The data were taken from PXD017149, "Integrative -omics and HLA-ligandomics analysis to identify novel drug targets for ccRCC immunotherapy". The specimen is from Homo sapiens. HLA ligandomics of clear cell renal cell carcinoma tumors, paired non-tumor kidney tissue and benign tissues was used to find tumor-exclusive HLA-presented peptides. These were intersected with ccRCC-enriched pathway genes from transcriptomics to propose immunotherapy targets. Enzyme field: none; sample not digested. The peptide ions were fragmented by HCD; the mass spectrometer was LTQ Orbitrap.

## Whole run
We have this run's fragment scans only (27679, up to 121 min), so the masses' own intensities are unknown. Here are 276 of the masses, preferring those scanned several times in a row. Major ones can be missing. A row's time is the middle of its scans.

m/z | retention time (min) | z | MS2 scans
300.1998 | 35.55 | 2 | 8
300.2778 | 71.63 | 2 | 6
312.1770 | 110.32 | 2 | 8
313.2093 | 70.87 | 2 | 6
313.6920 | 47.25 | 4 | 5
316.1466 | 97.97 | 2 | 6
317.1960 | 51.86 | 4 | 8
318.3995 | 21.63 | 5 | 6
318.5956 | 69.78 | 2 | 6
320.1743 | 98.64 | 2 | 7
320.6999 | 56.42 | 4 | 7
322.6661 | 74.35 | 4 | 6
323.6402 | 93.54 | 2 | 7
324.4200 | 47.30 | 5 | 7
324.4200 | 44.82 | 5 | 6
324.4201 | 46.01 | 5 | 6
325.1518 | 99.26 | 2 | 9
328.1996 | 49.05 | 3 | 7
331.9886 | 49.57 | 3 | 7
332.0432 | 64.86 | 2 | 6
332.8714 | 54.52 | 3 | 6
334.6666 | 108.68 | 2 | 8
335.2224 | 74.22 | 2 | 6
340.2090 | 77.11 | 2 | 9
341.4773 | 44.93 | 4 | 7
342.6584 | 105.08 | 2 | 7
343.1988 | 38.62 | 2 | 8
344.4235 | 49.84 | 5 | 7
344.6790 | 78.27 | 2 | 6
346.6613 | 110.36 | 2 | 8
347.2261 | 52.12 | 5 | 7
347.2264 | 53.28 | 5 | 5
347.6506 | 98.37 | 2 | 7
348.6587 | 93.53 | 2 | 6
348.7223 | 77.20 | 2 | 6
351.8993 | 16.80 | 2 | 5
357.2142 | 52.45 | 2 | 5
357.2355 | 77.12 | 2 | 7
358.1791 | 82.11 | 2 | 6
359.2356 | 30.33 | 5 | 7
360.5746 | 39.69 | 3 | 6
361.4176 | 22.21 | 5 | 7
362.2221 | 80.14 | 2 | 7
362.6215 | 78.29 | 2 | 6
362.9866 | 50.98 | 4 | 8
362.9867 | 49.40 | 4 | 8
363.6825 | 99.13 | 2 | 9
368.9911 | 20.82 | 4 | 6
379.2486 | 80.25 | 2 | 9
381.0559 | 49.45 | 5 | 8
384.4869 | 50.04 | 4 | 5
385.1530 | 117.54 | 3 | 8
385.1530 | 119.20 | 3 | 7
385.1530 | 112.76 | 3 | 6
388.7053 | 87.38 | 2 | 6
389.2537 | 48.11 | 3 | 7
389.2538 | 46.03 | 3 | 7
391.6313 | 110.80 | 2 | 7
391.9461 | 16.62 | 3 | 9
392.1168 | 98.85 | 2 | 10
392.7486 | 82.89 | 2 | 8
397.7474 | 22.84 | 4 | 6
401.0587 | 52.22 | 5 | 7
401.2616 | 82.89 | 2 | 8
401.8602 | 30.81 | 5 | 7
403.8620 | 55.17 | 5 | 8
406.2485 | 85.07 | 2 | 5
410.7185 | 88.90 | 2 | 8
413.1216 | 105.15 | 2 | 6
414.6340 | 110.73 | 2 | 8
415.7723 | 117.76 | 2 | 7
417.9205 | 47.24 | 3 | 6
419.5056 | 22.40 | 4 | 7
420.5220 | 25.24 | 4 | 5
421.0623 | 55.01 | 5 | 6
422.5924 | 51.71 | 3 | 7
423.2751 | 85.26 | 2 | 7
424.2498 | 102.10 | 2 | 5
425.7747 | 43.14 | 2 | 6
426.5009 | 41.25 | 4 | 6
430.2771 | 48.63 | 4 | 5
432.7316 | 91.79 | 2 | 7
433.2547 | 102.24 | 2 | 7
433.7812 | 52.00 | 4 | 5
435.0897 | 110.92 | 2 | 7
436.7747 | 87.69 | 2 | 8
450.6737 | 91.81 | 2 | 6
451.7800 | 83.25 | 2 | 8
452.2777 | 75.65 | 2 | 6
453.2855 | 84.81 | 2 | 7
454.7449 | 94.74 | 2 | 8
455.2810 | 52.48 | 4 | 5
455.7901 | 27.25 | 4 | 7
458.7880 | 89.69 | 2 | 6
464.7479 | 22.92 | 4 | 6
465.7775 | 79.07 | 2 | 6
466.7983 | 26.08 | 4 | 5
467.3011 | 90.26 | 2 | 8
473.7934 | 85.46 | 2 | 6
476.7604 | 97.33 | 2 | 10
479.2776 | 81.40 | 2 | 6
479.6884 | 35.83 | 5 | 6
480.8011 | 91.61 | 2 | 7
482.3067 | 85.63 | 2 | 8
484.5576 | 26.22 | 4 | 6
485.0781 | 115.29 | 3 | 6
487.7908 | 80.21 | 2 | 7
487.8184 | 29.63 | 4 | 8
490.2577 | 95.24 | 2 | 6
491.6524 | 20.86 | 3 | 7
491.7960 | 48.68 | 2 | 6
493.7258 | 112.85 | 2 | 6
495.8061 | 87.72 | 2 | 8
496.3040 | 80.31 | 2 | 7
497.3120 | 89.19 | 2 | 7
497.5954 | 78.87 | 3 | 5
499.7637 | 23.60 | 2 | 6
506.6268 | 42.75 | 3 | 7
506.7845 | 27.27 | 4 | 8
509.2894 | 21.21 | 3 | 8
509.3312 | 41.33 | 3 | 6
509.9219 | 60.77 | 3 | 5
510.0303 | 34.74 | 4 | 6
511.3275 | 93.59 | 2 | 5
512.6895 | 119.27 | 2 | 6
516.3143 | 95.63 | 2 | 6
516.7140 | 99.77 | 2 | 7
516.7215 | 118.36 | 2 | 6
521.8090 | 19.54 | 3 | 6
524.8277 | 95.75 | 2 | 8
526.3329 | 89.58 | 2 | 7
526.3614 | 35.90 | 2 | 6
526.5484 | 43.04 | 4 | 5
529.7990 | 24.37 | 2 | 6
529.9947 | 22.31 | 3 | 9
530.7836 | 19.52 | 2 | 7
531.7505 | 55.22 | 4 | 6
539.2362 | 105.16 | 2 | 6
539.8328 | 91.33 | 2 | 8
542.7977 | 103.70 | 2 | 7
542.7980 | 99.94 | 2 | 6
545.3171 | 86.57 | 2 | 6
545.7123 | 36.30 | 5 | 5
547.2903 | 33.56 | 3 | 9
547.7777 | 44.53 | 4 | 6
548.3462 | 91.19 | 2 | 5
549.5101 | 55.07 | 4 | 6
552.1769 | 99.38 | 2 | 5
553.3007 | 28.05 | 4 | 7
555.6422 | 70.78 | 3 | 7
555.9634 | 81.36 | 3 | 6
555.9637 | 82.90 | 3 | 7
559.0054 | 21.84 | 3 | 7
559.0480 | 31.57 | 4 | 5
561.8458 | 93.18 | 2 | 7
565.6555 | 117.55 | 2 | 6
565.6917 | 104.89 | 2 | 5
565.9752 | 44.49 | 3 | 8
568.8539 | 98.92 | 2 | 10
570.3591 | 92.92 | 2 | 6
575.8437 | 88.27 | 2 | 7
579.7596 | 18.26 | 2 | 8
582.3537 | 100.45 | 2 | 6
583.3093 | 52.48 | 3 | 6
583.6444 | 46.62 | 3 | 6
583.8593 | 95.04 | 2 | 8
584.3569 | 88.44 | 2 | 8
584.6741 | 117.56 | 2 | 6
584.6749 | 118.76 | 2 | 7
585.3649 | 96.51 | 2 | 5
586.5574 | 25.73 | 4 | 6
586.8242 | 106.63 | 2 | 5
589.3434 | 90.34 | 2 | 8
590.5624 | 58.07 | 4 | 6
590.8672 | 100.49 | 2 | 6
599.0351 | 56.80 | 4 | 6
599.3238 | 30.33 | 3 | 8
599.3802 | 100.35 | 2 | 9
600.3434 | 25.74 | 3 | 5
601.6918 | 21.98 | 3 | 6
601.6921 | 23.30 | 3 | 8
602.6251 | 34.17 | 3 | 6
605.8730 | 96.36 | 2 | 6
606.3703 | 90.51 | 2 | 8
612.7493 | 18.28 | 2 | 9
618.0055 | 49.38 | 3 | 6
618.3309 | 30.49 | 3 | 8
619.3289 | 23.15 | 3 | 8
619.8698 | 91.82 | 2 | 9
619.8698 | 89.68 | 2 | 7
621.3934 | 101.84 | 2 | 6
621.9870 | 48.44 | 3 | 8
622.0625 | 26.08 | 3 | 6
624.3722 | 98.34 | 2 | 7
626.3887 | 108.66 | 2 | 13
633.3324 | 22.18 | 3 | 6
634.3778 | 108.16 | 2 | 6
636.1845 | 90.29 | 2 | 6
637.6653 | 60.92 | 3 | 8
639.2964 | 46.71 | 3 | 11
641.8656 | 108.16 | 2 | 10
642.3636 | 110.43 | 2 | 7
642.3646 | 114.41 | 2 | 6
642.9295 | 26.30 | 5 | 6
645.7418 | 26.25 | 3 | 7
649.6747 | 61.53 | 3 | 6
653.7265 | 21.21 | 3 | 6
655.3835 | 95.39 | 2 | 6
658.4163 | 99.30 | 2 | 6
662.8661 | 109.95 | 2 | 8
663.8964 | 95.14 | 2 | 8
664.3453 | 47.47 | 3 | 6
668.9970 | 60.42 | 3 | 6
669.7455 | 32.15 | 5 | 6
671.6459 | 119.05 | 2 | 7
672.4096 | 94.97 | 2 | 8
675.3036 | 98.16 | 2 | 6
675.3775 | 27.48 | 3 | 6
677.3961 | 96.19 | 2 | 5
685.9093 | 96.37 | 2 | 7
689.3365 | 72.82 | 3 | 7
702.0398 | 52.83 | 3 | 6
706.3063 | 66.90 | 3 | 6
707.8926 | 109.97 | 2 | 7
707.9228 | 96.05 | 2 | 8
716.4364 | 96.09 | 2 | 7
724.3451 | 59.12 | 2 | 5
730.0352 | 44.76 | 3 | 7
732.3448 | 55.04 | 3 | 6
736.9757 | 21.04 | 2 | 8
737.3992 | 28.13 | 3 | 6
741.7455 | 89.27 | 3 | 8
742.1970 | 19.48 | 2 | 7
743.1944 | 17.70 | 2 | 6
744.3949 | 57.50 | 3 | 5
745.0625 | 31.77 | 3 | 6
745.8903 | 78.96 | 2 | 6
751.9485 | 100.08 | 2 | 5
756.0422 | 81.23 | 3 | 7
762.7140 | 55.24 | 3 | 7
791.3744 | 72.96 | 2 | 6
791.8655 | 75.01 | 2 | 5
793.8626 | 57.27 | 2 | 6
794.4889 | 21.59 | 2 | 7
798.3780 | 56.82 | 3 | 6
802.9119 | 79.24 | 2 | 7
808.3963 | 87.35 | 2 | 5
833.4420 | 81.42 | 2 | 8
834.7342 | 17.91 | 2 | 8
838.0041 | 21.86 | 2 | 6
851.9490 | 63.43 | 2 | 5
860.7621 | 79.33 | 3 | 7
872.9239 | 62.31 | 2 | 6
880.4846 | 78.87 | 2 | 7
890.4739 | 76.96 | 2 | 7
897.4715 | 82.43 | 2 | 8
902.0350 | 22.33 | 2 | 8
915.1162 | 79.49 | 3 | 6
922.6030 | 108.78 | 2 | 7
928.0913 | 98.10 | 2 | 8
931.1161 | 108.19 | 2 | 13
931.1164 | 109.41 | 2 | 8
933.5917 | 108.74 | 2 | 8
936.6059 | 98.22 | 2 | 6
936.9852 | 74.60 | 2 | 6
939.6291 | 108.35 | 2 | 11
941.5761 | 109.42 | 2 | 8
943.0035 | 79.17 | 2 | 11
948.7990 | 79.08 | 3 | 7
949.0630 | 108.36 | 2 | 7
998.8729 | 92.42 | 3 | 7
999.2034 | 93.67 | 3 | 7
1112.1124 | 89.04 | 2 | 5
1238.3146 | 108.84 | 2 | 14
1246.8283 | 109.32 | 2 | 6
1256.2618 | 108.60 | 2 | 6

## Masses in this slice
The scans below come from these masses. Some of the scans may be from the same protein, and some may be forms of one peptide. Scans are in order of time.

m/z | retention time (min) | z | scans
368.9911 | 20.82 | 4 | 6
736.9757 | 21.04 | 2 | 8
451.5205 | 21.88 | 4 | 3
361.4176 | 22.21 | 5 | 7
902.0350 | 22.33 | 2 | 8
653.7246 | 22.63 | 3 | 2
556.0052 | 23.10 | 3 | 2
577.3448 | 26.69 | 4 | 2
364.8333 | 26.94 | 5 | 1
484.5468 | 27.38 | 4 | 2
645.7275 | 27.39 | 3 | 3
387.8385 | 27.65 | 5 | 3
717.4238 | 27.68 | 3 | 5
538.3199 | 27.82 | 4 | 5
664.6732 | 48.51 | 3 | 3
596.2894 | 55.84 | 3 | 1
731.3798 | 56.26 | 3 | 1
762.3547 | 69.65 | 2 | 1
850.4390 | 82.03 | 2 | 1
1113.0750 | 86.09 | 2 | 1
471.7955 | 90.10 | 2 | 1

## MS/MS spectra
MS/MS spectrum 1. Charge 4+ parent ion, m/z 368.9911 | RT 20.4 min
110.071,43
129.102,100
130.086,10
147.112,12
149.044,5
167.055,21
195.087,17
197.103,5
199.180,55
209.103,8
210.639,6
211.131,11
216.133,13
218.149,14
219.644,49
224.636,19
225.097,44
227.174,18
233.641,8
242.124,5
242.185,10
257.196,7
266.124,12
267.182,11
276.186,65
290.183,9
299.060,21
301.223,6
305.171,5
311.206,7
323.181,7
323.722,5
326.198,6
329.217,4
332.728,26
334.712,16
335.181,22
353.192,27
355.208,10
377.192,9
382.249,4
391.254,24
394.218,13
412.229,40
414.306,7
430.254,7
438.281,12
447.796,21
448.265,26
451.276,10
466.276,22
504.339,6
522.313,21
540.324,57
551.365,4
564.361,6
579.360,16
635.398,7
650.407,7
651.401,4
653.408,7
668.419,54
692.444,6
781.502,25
Explained peaks: y1-18 = 129.102, y5 = 540.324, int II-28 = 199.180, y6 = 668.419, b2 = 225.097, immonium H = 110.071, y4 = 412.229, b3 = 353.192, b4-18 = 448.265, y7 = 781.502, y7^2+ = 391.254, b4 = 466.276, b3-18 = 335.181, y8^2+ = 447.796, b4-18^2+ = 224.636, int II = 227.174, int GH = 195.087, y6^2+ = 334.712, b5 = 579.360, y2 = 218.149, int SK = 216.133, y4-18 = 394.218, int GHA = 266.124, y1 = 147.112, a4 = 438.281, y1-17 = 130.086, int KKGH = 451.276, y3 = 355.208, int KI = 242.185, b5^2+ = 290.183, b4^2+ = 233.641, int HA = 209.103, int KK = 257.196, int SKI-18 = 311.206, int KGH = 323.181, y6-17^2+ = 326.198, y9^2+ = 504.339, b6 = 692.444, a2 = 197.103, a5 = 551.365, int SKI = 329.217
Candidate: HSKIIIIKKGHAK, 99%
Protein: Insulin-like growth factor-binding protein 3 (IGFBP3, P17936)

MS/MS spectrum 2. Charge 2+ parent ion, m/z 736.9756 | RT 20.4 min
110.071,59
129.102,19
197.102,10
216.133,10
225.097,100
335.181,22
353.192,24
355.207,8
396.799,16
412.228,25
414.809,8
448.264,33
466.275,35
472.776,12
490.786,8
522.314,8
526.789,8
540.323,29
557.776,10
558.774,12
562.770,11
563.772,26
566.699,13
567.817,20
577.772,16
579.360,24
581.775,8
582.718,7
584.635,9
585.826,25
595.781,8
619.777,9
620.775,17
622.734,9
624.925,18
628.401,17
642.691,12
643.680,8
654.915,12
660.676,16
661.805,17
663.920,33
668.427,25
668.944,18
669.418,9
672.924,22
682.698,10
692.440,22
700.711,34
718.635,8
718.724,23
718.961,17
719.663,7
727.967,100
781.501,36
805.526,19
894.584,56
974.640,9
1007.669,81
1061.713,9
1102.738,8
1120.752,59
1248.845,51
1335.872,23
The same neutral mass as scan 1, at another charge and at about the same time. Recurring here: that scan's b3, b4, b5, b6, y3, y4, y5 and y7.
Explained peaks: precursor-18^2+ = 727.967, b2 = 225.097, y9 = 1007.669, immonium H = 110.071, y10 = 1120.752, y8 = 894.584, y11 = 1248.845, y7 = 781.501, b4 = 466.275, b4-18 = 448.264, b12^2+ = 663.920, y5 = 540.323, y4 = 412.228, b3 = 353.192, b5 = 579.360, y12 = 1335.872, b3-18 = 335.181, b6 = 692.440, y1-18 = 129.102, b7 = 805.526, y11^2+ = 624.925, b11^2+ = 628.401, b12-18^2+ = 654.915, int SK = 216.133, a2 = 197.102, b9 = 1061.713, y3 = 355.207
Candidate: HSKIIIIKKGHAK, 99%
Protein: Insulin-like growth factor-binding protein 3 (IGFBP3, P17936)

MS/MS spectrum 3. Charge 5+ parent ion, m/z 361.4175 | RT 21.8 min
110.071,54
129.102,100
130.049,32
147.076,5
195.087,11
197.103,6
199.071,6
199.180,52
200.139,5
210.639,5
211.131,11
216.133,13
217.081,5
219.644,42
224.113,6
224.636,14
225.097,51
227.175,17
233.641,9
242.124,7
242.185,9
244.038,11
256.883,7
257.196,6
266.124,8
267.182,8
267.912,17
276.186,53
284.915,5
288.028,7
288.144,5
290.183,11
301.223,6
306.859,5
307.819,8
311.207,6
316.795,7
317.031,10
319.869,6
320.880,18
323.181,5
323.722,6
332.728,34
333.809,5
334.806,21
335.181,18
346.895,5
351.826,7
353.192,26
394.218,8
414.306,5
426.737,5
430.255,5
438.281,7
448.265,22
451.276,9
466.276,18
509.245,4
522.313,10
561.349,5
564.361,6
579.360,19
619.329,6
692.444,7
Compared with scan 2, this peptide measures about 330.11 Da heavier. Shared peaks include that scan's b2, b3, b4, b5 and b6.
Explained peaks: immonium H = 110.071, b2 = 225.097, y1-17 = 130.049, b3 = 353.192, b4-18 = 448.265, b5 = 579.360, b3-18 = 335.181, b4 = 466.276, b4-18^2+ = 224.636, b5^2+ = 290.183, b4^2+ = 233.641, int KKGH = 451.276, int KGHA = 394.218, y5-17^2+ = 266.124, b6 = 692.444, a4 = 438.281, a2 = 197.103, y1 = 147.076, y2-17 = 217.081, int KGH = 323.181, b5-18 = 561.349
Candidate: HSKIIIIKKGHAKDSQ, 90%
Protein: Insulin-like growth factor-binding protein 3 (IGFBP3, P17936)

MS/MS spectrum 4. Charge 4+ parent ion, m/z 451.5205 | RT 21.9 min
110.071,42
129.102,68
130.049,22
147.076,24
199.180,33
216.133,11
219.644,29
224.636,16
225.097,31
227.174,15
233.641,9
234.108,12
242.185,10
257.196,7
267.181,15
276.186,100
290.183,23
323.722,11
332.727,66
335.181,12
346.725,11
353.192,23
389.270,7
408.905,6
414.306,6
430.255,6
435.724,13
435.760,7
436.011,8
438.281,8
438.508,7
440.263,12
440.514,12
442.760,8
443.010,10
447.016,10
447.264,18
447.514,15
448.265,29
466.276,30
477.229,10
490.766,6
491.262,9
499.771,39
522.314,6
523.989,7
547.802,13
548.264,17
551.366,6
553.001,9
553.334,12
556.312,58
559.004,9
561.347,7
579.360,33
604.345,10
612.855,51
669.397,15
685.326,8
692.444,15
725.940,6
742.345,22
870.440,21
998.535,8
Same neutral mass as scan 3, in a different charge state and at about the same time. Shared peaks include that scan's b2, b3, b4, b4^2+, b5, b5^2+, b6 and y1.
Explained peaks: y10^2+ = 556.312, y11^2+ = 612.855, immonium H = 110.071, y9^2+ = 499.771, int II-28 = 199.180, b5 = 579.360, b2 = 225.097, b4 = 466.276, b4-18 = 448.265, y1 = 147.076, b5^2+ = 290.183, b3 = 353.192, y1-17 = 130.049, y7 = 742.345, y8 = 870.440, precursor-17^4+ = 447.264, y5 = 548.264, b4-18^2+ = 224.636, b6 = 692.444, y12^2+ = 669.397, precursor-17^4+ isotope = 447.514, int II = 227.174, y10-17^2+ = 547.802, y8^2+ = 435.724, y2 = 234.108, b15^3+ isotope = 553.334, b3-18 = 335.181, int SK = 216.133, b6^2+ = 346.725, y11-17^2+ = 604.345, precursor-18^4+ = 447.016, y4 = 477.229, int KI = 242.185, b4^2+ = 233.641, b15^3+ = 553.001, y9-17^2+ = 491.262, y9 = 998.535, a4 = 438.281, y6 = 685.326, b14^3+ = 523.989, int KK = 257.196, b5-18 = 561.347, y11^3+ = 408.905, y13^2+ = 725.940, a5 = 551.366, y9-18^2+ = 490.766
Candidate: HSKIIIIKKGHAKDSQ, 99%
Protein: Insulin-like growth factor-binding protein 3 (IGFBP3, P17936)

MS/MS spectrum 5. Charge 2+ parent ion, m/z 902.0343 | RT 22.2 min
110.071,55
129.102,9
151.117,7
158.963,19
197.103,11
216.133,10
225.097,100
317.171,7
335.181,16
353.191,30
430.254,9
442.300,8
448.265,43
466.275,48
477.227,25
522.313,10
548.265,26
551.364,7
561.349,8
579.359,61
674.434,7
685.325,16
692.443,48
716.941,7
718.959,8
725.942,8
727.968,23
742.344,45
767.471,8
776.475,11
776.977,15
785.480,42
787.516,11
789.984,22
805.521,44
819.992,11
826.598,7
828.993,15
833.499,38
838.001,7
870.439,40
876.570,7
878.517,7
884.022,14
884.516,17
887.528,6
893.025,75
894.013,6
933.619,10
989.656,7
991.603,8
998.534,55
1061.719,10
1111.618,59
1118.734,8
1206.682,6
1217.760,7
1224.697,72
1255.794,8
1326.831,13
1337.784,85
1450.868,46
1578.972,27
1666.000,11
Same neutral mass as scan 4, at another charge and at about the same time. Recurring here: scan 4's b6, y4, y5, y6, y7, y8, y9 and y13^2+.
Explained peaks: b2 = 225.097, y12 = 1337.784, precursor-18^2+ = 893.025, y11 = 1224.697, b5 = 579.359, y10 = 1111.618, immonium H = 110.071, y9 = 998.534, b6 = 692.443, b4 = 466.275, y13 = 1450.868, y7 = 742.344, b7 = 805.521, b4-18 = 448.265, b14^2+ = 785.480, y8 = 870.439, y15^2+ = 833.499, b3 = 353.191, y14 = 1578.972, y5 = 548.265, y4 = 477.227, b13^2+ = 727.968, y14^2+ = 789.984, b3-18 = 335.181, y6 = 685.325, b14-18^2+ isotope = 776.977, b15^2+ = 828.993, b12 = 1326.831, y15 = 1666.000, b15-18^2+ = 819.992, b7-18 = 787.516, b14-18^2+ = 776.475, a2 = 197.103, b9 = 1061.719, int SK = 216.133, b8 = 933.619, y13^2+ = 725.942, b5-18 = 561.349, int SKII = 442.300, b13-18^2+ = 718.959, b10 = 1118.734, b11 = 1255.794, b10-17^2+ = 551.364, b6-18 = 674.434, y11-18 = 1206.682
Candidate: HSKIIIIKKGHAKDSQ, 99%
Protein: Insulin-like growth factor-binding protein 3 (IGFBP3, P17936)

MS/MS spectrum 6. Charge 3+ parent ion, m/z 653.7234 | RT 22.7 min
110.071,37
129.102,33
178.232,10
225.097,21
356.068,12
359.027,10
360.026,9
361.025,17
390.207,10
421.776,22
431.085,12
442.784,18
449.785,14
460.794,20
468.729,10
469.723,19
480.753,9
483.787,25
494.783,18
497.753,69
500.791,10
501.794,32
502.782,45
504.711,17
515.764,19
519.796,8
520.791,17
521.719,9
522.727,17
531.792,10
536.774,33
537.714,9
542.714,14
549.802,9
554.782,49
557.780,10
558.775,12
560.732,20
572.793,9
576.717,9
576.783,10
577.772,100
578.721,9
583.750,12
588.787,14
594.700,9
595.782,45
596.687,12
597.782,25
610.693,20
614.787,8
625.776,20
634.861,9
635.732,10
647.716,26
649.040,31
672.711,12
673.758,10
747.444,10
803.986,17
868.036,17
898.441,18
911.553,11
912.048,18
Against scan 5, this peptide measures about 156.09 Da heavier. The peaks in common include scan 5's b2. Shifted by that mass, divided by the ion's charge: scan 5's y7 to 898.441 (y8 here), y13^2+ to 803.986 (y14^2+ here), y14^2+ to 868.036 (y15^2+ here), y15^2+ to 911.553 (y16^2+ here).
Explained peaks: immonium H = 110.071, precursor-18^3+ = 647.716, b2 = 225.097, y8 = 898.441, y16^2+ isotope = 912.048, y15^2+ = 868.036, y14^2+ = 803.986, y16^2+ = 911.553, y13^2+ = 747.444, y3 = 390.207
Candidate: HSKIIIIKKGHAKDSQR, 90%
Protein: Insulin-like growth factor-binding protein 3 (IGFBP3, P17936)

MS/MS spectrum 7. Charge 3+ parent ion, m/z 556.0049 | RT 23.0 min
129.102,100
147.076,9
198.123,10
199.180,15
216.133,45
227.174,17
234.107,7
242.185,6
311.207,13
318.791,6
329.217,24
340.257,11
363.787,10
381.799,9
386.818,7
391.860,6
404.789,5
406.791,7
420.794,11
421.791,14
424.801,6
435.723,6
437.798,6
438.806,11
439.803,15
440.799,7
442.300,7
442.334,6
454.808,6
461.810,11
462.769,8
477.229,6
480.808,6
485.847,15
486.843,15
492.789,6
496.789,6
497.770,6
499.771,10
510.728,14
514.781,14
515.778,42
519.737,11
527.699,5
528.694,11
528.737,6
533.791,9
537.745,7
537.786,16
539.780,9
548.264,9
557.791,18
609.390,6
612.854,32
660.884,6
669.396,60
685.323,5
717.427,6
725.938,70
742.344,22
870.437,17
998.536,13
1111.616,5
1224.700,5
Compared with scan 3, this peptide measures about 137.06 Da lighter. The peaks in common include scan 3's y1. Shifted by that mass: scan 3's b3 to 216.133 (b2 here), b4 to 329.217 (b3 here), b5 to 442.300 (b4 here).
Explained peaks: y13^2+ = 725.938, y12^2+ = 669.396, b2 = 216.133, y11^2+ = 612.854, b3 = 329.217, y7 = 742.344, int II = 227.174, y8 = 870.437, int II-28 = 199.180, b3-18 = 311.207, y9 = 998.536, int III = 340.257, y9^2+ = 499.771, b2-18 = 198.123, y5 = 548.264, y1 = 147.076, b4 = 442.300, y2 = 234.107, y4 = 477.229, y8^2+ = 435.723, int KI = 242.185, y13-17^2+ = 717.427, y12-17^2+ = 660.884, y6 = 685.323, y10 = 1111.616, y11 = 1224.700
Candidate: SKIIIIKKGHAKDSQ, 99%
Protein: Insulin-like growth factor-binding protein 3 (IGFBP3, P17936)

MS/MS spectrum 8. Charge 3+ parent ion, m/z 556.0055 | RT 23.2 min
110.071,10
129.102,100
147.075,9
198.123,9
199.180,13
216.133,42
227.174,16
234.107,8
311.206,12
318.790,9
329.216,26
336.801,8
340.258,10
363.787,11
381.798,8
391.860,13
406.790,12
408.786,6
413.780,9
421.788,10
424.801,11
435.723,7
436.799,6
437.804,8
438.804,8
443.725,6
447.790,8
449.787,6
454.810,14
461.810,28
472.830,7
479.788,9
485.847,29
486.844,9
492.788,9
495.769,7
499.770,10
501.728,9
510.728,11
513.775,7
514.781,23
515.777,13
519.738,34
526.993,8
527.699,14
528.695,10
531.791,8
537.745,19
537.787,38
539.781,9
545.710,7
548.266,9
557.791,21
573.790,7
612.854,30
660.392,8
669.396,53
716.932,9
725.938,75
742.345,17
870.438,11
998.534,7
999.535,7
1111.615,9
Same precursor as scan 7 and at about the same time. Recurring here: scan 7's y8, y8^2+, y9, y9^2+, y10, y11^2+, y12^2+ and y13^2+.
Explained peaks: y13^2+ = 725.938, y12^2+ = 669.396, b2 = 216.133, y11^2+ = 612.854, b3 = 329.216, y7 = 742.345, b3-18 = 311.206, y8 = 870.438, y9^2+ = 499.770, immonium H = 110.071, int III = 340.258, y10 = 1111.615, y5 = 548.266, y1 = 147.075, b2-18 = 198.123, y13-18^2+ = 716.932, y2 = 234.107, y14^3+ = 526.993, y12-18^2+ = 660.392, y8^2+ = 435.723, y9 isotope = 999.535, y9 = 998.534
Candidate: SKIIIIKKGHAKDSQ, 99%
Protein: Insulin-like growth factor-binding protein 3 (IGFBP3, P17936)

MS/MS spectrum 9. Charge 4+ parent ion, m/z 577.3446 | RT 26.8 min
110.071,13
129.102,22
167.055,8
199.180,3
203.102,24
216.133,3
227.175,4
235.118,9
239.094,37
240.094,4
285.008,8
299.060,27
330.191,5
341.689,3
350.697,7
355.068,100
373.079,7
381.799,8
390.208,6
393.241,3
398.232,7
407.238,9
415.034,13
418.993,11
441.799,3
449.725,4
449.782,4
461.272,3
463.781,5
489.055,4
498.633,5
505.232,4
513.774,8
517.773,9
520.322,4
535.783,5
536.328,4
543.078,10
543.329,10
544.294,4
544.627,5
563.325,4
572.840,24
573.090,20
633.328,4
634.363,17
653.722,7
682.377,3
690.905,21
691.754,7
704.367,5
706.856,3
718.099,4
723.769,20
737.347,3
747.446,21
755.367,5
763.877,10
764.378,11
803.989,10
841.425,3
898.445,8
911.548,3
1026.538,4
Compared with scan 6, the neutral mass is about 347.20 Da heavier. The peaks in common include that scan's y3, y8, y13^2+, y14^2+ and y16^2+.
Explained peaks: precursor-18^4+ = 572.840, y12^2+ = 690.905, y13^2+ = 747.446, precursor-17^4+ = 573.090, y19^3+ = 723.769, y11^2+ = 634.363, immonium H = 110.071, y14^2+ = 803.989, y19^4+ = 543.078, y19^4+ isotope = 543.329, b2 = 235.118, b7^2+ = 407.238, y8 = 898.445, y9^2+ = 513.774, b6^2+ = 350.697, b7-18^2+ = 398.232, y17^3+ = 653.722, y3 = 390.208, b8^2+ = 463.781, y13^3+ = 498.633, b3-18 = 330.191, y6 = 704.367, y5 = 633.328, y4 = 505.232, y8^2+ = 449.725, int PLHSK = 563.325, y9 = 1026.538, b9^2+ = 520.322, int II = 227.175, y14^3+ = 536.328, int II-28 = 199.180, b6-18^2+ = 341.689, b6-18 = 682.377, y7 = 841.425, y16^2+ = 911.548, int SK = 216.133
Candidate: HPLHSKIIIIKKGHAKDSQR, 99%
Protein: Insulin-like growth factor-binding protein 3 (IGFBP3, P17936)

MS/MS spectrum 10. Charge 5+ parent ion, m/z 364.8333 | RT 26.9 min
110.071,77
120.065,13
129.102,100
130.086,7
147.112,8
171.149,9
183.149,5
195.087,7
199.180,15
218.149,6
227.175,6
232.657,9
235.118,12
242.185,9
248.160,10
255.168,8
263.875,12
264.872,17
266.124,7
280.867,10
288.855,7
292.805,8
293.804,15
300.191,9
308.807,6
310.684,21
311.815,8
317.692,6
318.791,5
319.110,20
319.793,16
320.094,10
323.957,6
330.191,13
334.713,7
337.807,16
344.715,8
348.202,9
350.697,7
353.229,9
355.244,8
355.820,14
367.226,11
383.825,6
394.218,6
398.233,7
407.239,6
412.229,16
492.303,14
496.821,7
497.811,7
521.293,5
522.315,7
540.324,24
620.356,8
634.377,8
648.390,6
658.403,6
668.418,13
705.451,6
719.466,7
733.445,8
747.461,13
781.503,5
Relative to scan 2, this peptide measures about 347.19 Da heavier. Recurring here: that scan's y4, y5 and y7.
Explained peaks: y1-18 = 129.102, immonium H = 110.071, y5 = 540.324, y4 = 412.229, y6 = 668.418, b3-18 = 330.191, b2 = 235.118, b3 = 348.202, y1 = 147.112, y1-17 = 130.086, b6^2+ = 350.697, b7-18^2+ = 398.233, y6^2+ = 334.713, int GHA = 266.124, b7^2+ = 407.239, y2 = 218.149, y4-18 = 394.218, y7 = 781.503
Candidate: HPLHSKIIIIKKGHAK, 99%
Protein: Insulin-like growth factor-binding protein 3 (IGFBP3, P17936)

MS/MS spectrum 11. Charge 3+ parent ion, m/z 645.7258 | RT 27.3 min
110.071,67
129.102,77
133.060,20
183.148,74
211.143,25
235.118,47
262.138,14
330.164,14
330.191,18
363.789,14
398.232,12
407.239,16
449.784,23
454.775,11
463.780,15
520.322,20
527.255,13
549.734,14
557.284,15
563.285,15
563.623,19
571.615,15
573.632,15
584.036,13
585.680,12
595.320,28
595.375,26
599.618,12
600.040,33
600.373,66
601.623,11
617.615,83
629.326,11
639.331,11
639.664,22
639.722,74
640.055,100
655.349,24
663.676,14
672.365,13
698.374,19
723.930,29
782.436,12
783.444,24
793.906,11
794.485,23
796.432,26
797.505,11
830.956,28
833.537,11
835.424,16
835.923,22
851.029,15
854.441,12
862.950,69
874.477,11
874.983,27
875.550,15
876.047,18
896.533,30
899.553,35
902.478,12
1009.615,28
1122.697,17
Compared with scan 10, this peptide measures about 115.03 Da heavier. The peaks in common include scan 10's b2 and b7^2+. Shifted by that mass: scan 10's y1 to 262.138 (y2 here), y4 to 527.255 (y5 here), y5 to 655.349 (y6 here), y6 to 783.444 (y7 here), y7 to 896.533 (y8 here).
Explained peaks: precursor-18^3+ isotope = 640.055, precursor-18^3+ = 639.722, immonium H = 110.071, y16^3+ isotope = 600.373, b2 = 235.118, y16^2+ = 899.553, y16^3+ = 600.040, y8 = 896.533, y9 = 1009.615, y6 = 655.349, y7 = 783.444, y14^2+ = 794.485, b9^2+ = 520.322, b3-18 = 330.191, y10 = 1122.697, b7^2+ = 407.239, b8^2+ = 463.780, y15^2+ = 851.029, y2 = 262.138, y5 = 527.255, b7-18^2+ = 398.232, b8-18^2+ = 454.775
Candidate: HPLHSKIIIIKKGHAKD, 99%
Protein: Insulin-like growth factor-binding protein 3 (IGFBP3, P17936)

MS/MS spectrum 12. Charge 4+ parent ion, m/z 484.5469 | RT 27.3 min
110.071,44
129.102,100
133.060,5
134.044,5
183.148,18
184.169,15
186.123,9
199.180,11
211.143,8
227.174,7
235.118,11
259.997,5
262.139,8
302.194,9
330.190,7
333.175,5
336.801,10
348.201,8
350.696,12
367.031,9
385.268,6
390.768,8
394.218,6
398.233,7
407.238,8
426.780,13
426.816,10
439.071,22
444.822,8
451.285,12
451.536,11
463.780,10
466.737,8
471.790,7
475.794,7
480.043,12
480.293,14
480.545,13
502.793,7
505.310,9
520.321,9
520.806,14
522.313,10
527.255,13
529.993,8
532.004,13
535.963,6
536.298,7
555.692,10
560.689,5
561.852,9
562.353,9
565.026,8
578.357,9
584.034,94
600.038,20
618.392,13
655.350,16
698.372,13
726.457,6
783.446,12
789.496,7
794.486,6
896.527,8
The same neutral mass as scan 11, in a different charge state and at about the same time. Recurring here: that scan's b9^2+, y2, y5, y6, y7, y8, y14^2+ and y16^3+.
Explained peaks: immonium H = 110.071, y16^3+ = 600.038, y6 = 655.350, precursor-17^4+ = 480.293, y11^2+ = 618.392, y5 = 527.255, precursor-17^4+ isotope = 480.545, precursor-18^4+ = 480.043, b6^2+ = 350.696, y7 = 783.446, b2 = 235.118, b8^2+ = 463.780, y9^2+ = 505.310, b9^2+ = 520.321, y10^2+ isotope = 562.353, y10^2+ = 561.852, y14^3+ = 529.993, b3 = 348.201, y2 = 262.139, y8 = 896.527, b7^2+ = 407.238, b7-18^2+ = 398.233, b3-18 = 330.190, y14^2+ = 794.486, int KGHA = 394.218, y1 = 134.044, y3 = 333.175
Candidate: HPLHSKIIIIKKGHAKD, 99%
Protein: Insulin-like growth factor-binding protein 3 (IGFBP3, P17936)

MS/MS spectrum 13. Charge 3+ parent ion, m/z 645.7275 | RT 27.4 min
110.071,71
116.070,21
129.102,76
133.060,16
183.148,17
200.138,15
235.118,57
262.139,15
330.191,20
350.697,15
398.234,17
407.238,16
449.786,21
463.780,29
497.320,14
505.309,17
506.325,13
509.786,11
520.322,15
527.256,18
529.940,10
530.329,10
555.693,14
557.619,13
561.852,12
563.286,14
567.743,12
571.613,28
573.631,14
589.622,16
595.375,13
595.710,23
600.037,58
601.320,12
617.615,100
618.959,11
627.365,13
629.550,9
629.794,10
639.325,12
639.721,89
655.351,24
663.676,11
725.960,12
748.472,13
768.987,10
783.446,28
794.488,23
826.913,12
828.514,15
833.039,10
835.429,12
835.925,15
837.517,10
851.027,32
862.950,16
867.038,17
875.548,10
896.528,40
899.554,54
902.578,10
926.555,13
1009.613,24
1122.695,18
The same neutral mass as scan 12, at another charge and at about the same time. The peaks in common include scan 12's y5, y6, y7, y8, y9^2+, y10^2+, y14^2+ and y16^3+.
Explained peaks: precursor-18^3+ = 639.721, immonium H = 110.071, y16^3+ = 600.037, b2 = 235.118, y16^2+ = 899.554, y8 = 896.528, y15^2+ = 851.027, b8^2+ = 463.780, y7 = 783.446, y9 = 1009.613, y6 = 655.351, y14^2+ = 794.488, b3-18 = 330.191, y5 = 527.256, y10 = 1122.695, y9^2+ = 505.309, b7-18^2+ = 398.234, b7^2+ = 407.238, y2 = 262.139, int AK = 200.138, b9^2+ = 520.322, b6^2+ = 350.697, b15-18^2+ = 828.514, b8 = 926.555, y10^2+ = 561.852, y13^2+ = 725.960, b15^2+ = 837.517
Candidate: HPLHSKIIIIKKGHAKD, 99%
Protein: Insulin-like growth factor-binding protein 3 (IGFBP3, P17936)

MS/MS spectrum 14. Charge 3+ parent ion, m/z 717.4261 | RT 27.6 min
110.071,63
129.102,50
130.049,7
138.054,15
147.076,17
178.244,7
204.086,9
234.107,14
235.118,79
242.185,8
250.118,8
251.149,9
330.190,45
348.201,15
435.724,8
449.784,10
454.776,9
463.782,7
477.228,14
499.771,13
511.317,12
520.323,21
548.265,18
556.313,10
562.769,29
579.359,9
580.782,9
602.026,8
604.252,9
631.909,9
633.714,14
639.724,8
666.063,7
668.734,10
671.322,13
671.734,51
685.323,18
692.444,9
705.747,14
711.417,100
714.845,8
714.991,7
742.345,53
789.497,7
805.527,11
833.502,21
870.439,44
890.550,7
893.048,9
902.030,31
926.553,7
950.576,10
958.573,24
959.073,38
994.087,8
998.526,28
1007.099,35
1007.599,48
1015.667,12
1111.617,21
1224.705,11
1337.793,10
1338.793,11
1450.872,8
Against scan 9, this peptide measures about 156.09 Da lighter. Recurring here: scan 9's b2, b8^2+ and b9^2+. Moved by the same mass: scan 9's y5 to 477.228 (y4 here), y6 to 548.265 (y5 here), y7 to 685.323 (y6 here), y8 to 742.345 (y7 here), y9 to 870.439 (y8 here).
Explained peaks: precursor-18^3+ = 711.417, b2 = 235.118, immonium H = 110.071, y7 = 742.345, y18^3+ = 671.734, y18^2+ isotope = 1007.599, b3-18 = 330.190, y8 = 870.439, b17^2+ = 959.073, y18^2+ = 1007.099, y16^2+ = 902.030, y9 = 998.526, y17^2+ = 958.573, y15^2+ = 833.502, y10 = 1111.617, b9^2+ = 520.323, y6 = 685.323, y5 = 548.265, y1 = 147.076, b3 = 348.201, y2 = 234.107, y4 = 477.228, y9^2+ = 499.771, b9-18^2+ = 511.317, y12 isotope = 1338.793, y11 = 1224.705, y10^2+ = 556.313, y12 = 1337.793, b8-18^2+ = 454.776, b16-17^2+ = 893.048, b11-18^2+ = 631.909, int LH = 251.149, y8^2+ = 435.724, int KI = 242.185, b18-17^2+ = 994.087, y13 = 1450.872, y1-17 = 130.049, b8^2+ = 463.782, b8 = 926.553
Candidate: HPLHSKIIIIKKGHAKDSQ, 99%
Protein: Insulin-like growth factor-binding protein 3 (IGFBP3, P17936)

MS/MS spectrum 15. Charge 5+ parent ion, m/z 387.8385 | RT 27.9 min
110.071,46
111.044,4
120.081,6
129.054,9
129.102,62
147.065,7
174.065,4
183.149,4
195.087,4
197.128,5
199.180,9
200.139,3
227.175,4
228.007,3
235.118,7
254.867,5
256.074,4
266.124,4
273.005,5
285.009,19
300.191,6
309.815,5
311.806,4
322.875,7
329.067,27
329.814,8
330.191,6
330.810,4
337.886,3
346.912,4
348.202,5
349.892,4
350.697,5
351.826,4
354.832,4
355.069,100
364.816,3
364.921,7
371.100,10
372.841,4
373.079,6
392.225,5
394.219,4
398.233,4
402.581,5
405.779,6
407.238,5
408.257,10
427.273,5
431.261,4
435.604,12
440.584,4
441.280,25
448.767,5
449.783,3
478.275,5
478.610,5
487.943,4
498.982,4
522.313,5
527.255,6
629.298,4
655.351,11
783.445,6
Same neutral mass as scan 11, at another charge. The peaks in common include that scan's b2, b7^2+, y5, y6 and y7.
Explained peaks: immonium H = 110.071, y6 = 655.351, b2 = 235.118, y7 = 783.445, y5 = 527.255, b3-18 = 330.191, y8^2+ = 448.767, y7^2+ = 392.225, b3 = 348.202, b7^2+ = 407.238, b6^2+ = 350.697, b7-18^2+ = 398.233
Candidate: HPLHSKIIIIKKGHAKD, 99%
Protein: Insulin-like growth factor-binding protein 3 (IGFBP3, P17936)

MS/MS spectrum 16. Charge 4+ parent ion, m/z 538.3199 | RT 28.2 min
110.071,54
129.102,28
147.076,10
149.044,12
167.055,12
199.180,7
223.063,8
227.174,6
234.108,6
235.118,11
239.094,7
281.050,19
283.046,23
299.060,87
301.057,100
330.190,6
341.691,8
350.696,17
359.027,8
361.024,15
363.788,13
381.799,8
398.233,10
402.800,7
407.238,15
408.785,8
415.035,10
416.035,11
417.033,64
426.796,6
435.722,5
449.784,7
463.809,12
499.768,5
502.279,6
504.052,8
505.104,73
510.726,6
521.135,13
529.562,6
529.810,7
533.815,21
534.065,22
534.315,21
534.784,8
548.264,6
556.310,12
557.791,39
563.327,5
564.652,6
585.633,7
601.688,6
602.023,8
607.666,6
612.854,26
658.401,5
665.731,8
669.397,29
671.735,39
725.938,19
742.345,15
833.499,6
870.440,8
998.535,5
Same neutral mass as scan 14, at another charge. The peaks in common include that scan's y7, y8, y8^2+, y9, y9^2+, y10^2+, y15^2+ and y18^3+.
Explained peaks: immonium H = 110.071, y18^3+ = 671.735, y12^2+ = 669.397, y11^2+ = 612.854, precursor-17^4+ = 534.065, precursor-17^4+ isotope = 534.315, precursor-18^4+ = 533.815, y13^2+ = 725.938, b6^2+ = 350.696, b7^2+ = 407.238, y7 = 742.345, y10^2+ = 556.310, b2 = 235.118, y1 = 147.076, b7-18^2+ = 398.233, y8 = 870.440, b6-18^2+ = 341.691, y16^3+ isotope = 602.023, y18^4+ = 504.052, b3-18 = 330.190, y15^2+ = 833.499, y16^3+ = 601.688, y2 = 234.108, y5 = 548.264, int PLHSK = 563.327, y9 = 998.535, y9^2+ = 499.768, y8^2+ = 435.722
Candidate: HPLHSKIIIIKKGHAKDSQ, 99%
Protein: Insulin-like growth factor-binding protein 3 (IGFBP3, P17936)

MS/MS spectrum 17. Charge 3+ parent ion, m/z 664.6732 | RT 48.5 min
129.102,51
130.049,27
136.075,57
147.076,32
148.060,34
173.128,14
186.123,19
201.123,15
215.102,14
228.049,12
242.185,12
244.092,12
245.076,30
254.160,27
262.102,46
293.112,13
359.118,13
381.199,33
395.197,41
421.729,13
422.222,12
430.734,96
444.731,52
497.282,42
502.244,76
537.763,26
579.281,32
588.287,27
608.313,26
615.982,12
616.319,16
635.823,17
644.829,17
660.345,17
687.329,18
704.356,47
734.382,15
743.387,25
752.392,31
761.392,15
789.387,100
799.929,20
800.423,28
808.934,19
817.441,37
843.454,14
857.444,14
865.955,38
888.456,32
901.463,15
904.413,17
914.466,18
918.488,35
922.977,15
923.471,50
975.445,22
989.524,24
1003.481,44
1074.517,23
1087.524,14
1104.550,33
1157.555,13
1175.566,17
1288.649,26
Explained peaks: b7 = 789.387, immonium Y = 136.075, b9 = 1003.481, b5 = 497.282, y7 = 817.441, y8 = 918.488, y7-17 = 800.423, y9 = 989.524, b10 = 1074.517, b6 = 660.345, b8 = 904.413, b11 = 1175.566, y8-17 = 901.463, a7 = 761.392, b11-18 = 1157.555
Candidate: ATLPNYEDVATFLRVDPA, 90%
Protein: U5 small nuclear ribonucleoprotein 200 kDa helicase (SNRNP200, O75643)

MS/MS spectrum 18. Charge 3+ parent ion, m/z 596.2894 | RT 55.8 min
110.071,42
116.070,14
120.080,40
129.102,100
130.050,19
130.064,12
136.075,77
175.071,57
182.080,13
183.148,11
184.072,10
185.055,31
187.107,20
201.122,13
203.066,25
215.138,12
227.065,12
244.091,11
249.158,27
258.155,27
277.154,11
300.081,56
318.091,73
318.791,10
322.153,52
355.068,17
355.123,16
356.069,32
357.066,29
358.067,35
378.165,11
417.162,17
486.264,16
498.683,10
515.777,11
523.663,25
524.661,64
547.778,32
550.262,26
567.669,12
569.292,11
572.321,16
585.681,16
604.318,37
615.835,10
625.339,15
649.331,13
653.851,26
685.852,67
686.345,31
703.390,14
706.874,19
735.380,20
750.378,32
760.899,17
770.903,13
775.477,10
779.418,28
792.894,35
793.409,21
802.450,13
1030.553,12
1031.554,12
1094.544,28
Explained peaks: immonium Y = 136.075, b3 = 318.091, y11^2+ = 685.852, a2 = 175.071, b3-18 = 300.081, y2 = 322.153, y10^2+ = 604.318, y13^2+ = 792.894, y9^2+ = 547.778, y6 = 750.378, b2-18 = 185.055, y9 = 1094.544, y2-64 = 258.155, int YI-28 = 249.158, y4 = 550.262, y11-64^2+ = 653.851, b2 = 203.066, y12^2+ = 735.380, b4 = 417.162, y13-64^2+ = 760.899, y4-64 = 486.264, y10-64^2+ = 572.321, int TV = 201.122, y5 = 649.331, y9-64 isotope = 1031.554, y9-64 = 1030.553, int IT = 215.138, int DVY = 378.165, y9-64^2+ = 515.777, int YI = 277.154
Candidate: DSDVYITDKTVLDM(ox)R, 99%
Protein: T cell receptor alpha chain constant (TRAC, P01848) (or a close relative)

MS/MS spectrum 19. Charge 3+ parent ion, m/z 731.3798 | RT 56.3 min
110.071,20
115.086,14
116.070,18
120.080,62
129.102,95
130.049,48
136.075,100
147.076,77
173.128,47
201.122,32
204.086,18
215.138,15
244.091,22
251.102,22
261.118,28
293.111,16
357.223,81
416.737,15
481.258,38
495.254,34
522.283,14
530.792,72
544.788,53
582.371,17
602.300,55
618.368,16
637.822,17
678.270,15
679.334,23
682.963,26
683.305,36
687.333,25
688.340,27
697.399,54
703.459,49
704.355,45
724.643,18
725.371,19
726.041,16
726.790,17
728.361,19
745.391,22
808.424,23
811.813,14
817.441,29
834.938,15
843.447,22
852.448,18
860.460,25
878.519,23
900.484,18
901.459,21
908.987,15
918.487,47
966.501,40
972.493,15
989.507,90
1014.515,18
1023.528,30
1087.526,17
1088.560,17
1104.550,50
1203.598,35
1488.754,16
Relative to scan 17, this peptide measures about 200.12 Da heavier. Shared peaks include scan 17's y7 and y8. Shifted by that mass: that scan's b5 to 697.399 (b7 here), b6 to 860.460 (b8 here), b7 to 989.507 (b9 here), b8 to 1104.550 (b10 here), b9 to 1203.598 (b11 here).
Explained peaks: immonium Y = 136.075, b9 = 989.507, immonium F = 120.080, b7 = 697.399, b10 = 1104.550, a2 = 173.128, y8 = 918.487, b11 = 1203.598, b2 = 201.122, y7 = 817.441, b8 = 860.460, b8-17 = 843.447, y16-18^2+ = 901.459, precursor-18^3+ = 725.371, y8-18 = 900.484, b9-17 = 972.493
Candidate: LSATLPNYEDVATFLRVDPA, 90%
Protein: U5 small nuclear ribonucleoprotein 200 kDa helicase (SNRNP200, O75643)

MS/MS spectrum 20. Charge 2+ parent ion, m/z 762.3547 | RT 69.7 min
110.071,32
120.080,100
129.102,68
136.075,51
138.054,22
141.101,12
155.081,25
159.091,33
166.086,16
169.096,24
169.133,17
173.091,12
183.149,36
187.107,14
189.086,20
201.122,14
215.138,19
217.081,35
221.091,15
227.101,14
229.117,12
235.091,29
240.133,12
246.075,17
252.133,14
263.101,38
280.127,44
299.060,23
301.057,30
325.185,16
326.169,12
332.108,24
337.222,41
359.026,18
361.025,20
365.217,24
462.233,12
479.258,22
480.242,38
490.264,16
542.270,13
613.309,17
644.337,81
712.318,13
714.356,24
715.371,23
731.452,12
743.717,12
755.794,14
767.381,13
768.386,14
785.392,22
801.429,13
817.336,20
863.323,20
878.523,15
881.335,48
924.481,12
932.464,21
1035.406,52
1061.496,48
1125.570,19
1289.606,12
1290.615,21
Explained peaks: immonium F = 120.080, b10 = 1061.496, y2-18 = 217.081, immonium H = 110.071, y2 = 235.091, b7 = 714.356, y3-18 = 332.108, b8 = 785.392, b9 = 932.464, b6 = 613.309, b8-18 = 767.381, b5 = 542.270, b3-18 = 240.133, b12 = 1289.606
Candidate: ASVFHATAFELDTD, 99%
Protein: Serpin H1 (SERPINH1, P50454)

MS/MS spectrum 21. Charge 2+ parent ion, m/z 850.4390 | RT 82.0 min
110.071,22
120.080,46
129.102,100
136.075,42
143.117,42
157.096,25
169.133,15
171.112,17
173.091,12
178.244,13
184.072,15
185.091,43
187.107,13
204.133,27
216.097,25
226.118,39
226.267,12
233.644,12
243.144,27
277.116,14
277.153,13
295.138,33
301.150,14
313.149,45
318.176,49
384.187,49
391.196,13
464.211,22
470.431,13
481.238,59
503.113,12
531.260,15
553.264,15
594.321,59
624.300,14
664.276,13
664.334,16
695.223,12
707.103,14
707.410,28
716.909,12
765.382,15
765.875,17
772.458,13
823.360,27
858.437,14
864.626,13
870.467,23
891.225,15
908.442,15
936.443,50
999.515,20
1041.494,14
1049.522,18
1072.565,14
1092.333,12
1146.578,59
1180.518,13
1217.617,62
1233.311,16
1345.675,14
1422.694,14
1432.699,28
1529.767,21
Explained peaks: y10 = 1217.617, y4 = 481.238, y5 = 594.321, y9 = 1146.578, int PSQA = 384.187, y3 = 318.176, immonium F = 120.080, int PSQ = 313.149, int PS = 185.091, a2 = 143.117, immonium Y = 136.075, int PSQ-18 = 295.138, y12 = 1432.699, y6 = 707.410, y2 = 204.133, int NK = 243.144, int PS-28 = 157.096, int SQ = 216.097, y7 = 870.467, y4-17 = 464.211, y13 = 1529.767, y8 = 999.515, b2 = 171.112, y11-18^2+ = 664.334, int FEYI = 553.264, y13^2+ = 765.382, y3-17 = 301.150, int FE = 277.116, y11 = 1345.675, int LYN = 391.196, y2-17 = 187.107, int YI = 277.153
Candidate: GLPSQAFEYILYNKG, 99%
Protein: Pro-cathepsin H (CTSH, P09668)

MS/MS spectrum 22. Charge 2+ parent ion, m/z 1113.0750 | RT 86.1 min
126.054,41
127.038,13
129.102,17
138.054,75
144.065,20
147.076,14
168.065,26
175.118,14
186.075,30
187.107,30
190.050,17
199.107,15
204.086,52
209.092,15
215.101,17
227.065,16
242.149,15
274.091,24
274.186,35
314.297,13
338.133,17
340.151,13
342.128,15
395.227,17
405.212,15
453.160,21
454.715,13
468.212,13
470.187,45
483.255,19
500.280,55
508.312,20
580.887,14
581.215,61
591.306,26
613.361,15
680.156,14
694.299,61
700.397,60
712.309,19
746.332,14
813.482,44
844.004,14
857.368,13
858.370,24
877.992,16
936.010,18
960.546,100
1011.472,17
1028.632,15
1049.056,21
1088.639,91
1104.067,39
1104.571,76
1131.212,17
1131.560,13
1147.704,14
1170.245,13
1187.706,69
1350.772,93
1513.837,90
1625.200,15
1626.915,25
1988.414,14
Explained peaks: y8 = 960.546, y11 = 1350.772, y9 = 1088.639, y12 = 1513.837, precursor-18^2+ isotope = 1104.571, y10 = 1187.706, b6-18 = 694.299, b5-18 = 581.215, y6 = 700.397, y4 = 500.280, int PEDQ = 470.187, y7 = 813.482, precursor-18^2+ = 1104.067, y2 = 274.186, y13 = 1626.915, b4-18 = 453.160, y4-17 = 483.255, b6 = 712.309, b3-18 = 338.133, y14^2+ = 877.992, int QLY = 405.212, y5 = 613.361, b2-18 = 209.092, a2 = 199.107, int QL = 242.149, int PED = 342.128, y1 = 175.118, int PEDQLY = 746.332, b7-18 = 857.368
Candidate: EPEDQLYYVKFLSLPEVR, 99%
Protein: Probable serine carboxypeptidase CPVL (CPVL, Q9H3G5)

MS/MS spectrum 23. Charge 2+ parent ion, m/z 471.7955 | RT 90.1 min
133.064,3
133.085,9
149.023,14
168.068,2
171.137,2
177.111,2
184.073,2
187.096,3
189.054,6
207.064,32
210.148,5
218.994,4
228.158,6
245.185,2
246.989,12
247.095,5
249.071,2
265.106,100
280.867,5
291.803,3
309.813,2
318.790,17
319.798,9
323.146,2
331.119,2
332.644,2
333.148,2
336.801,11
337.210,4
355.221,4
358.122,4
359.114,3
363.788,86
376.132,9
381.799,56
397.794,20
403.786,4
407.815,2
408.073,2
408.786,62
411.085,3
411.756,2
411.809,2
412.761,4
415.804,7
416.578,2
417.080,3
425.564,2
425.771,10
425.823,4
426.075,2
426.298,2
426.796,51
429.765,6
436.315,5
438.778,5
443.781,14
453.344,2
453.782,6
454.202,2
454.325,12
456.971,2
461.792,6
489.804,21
Explained peaks: no assignments
Candidate: not identified

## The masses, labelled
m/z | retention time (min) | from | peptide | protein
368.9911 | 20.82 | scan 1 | HSKIIIIKKGHAK | IGFBP3
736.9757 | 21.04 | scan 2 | HSKIIIIKKGHAK | IGFBP3
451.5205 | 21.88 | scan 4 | HSKIIIIKKGHAKDSQ | IGFBP3
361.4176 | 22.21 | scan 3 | HSKIIIIKKGHAKDSQ | IGFBP3
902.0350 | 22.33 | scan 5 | HSKIIIIKKGHAKDSQ | IGFBP3
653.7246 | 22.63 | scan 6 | HSKIIIIKKGHAKDSQR | IGFBP3
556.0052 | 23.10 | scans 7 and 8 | SKIIIIKKGHAKDSQ | IGFBP3
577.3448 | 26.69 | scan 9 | HPLHSKIIIIKKGHAKDSQR | IGFBP3
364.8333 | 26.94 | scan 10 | HPLHSKIIIIKKGHAK | IGFBP3
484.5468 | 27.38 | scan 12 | HPLHSKIIIIKKGHAKD | IGFBP3
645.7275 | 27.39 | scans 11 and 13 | HPLHSKIIIIKKGHAKD | IGFBP3
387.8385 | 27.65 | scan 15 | HPLHSKIIIIKKGHAKD | IGFBP3
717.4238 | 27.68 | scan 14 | HPLHSKIIIIKKGHAKDSQ | IGFBP3
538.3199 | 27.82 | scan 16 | HPLHSKIIIIKKGHAKDSQ | IGFBP3
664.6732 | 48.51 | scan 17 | ATLPNYEDVATFLRVDPA | SNRNP200
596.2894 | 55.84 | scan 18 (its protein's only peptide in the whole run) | DSDVYITDKTVLDM(ox)R | TRAC (or a close relative) (rests on one peptide)
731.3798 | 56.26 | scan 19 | LSATLPNYEDVATFLRVDPA | SNRNP200
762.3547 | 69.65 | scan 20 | ASVFHATAFELDTD | SERPINH1
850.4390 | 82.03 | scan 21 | GLPSQAFEYILYNKG | CTSH
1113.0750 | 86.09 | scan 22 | EPEDQLYYVKFLSLPEVR | CPVL
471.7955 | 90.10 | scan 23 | unknown | -

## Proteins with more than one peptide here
- Scans 1, 2, 3, 4, 5, 6, 7, 8, 9, 10, 11, 12, 13, 14, 15 and 16: 8 peptides of Insulin-like growth factor-binding protein 3 (IGFBP3, P17936). These scans cover residues 166-185 of its 291 residues.
- Scans 17 and 19: 2 peptides of U5 small nuclear ribonucleoprotein 200 kDa helicase (SNRNP200, O75643). These scans cover residues 651-670 of its 2136 residues.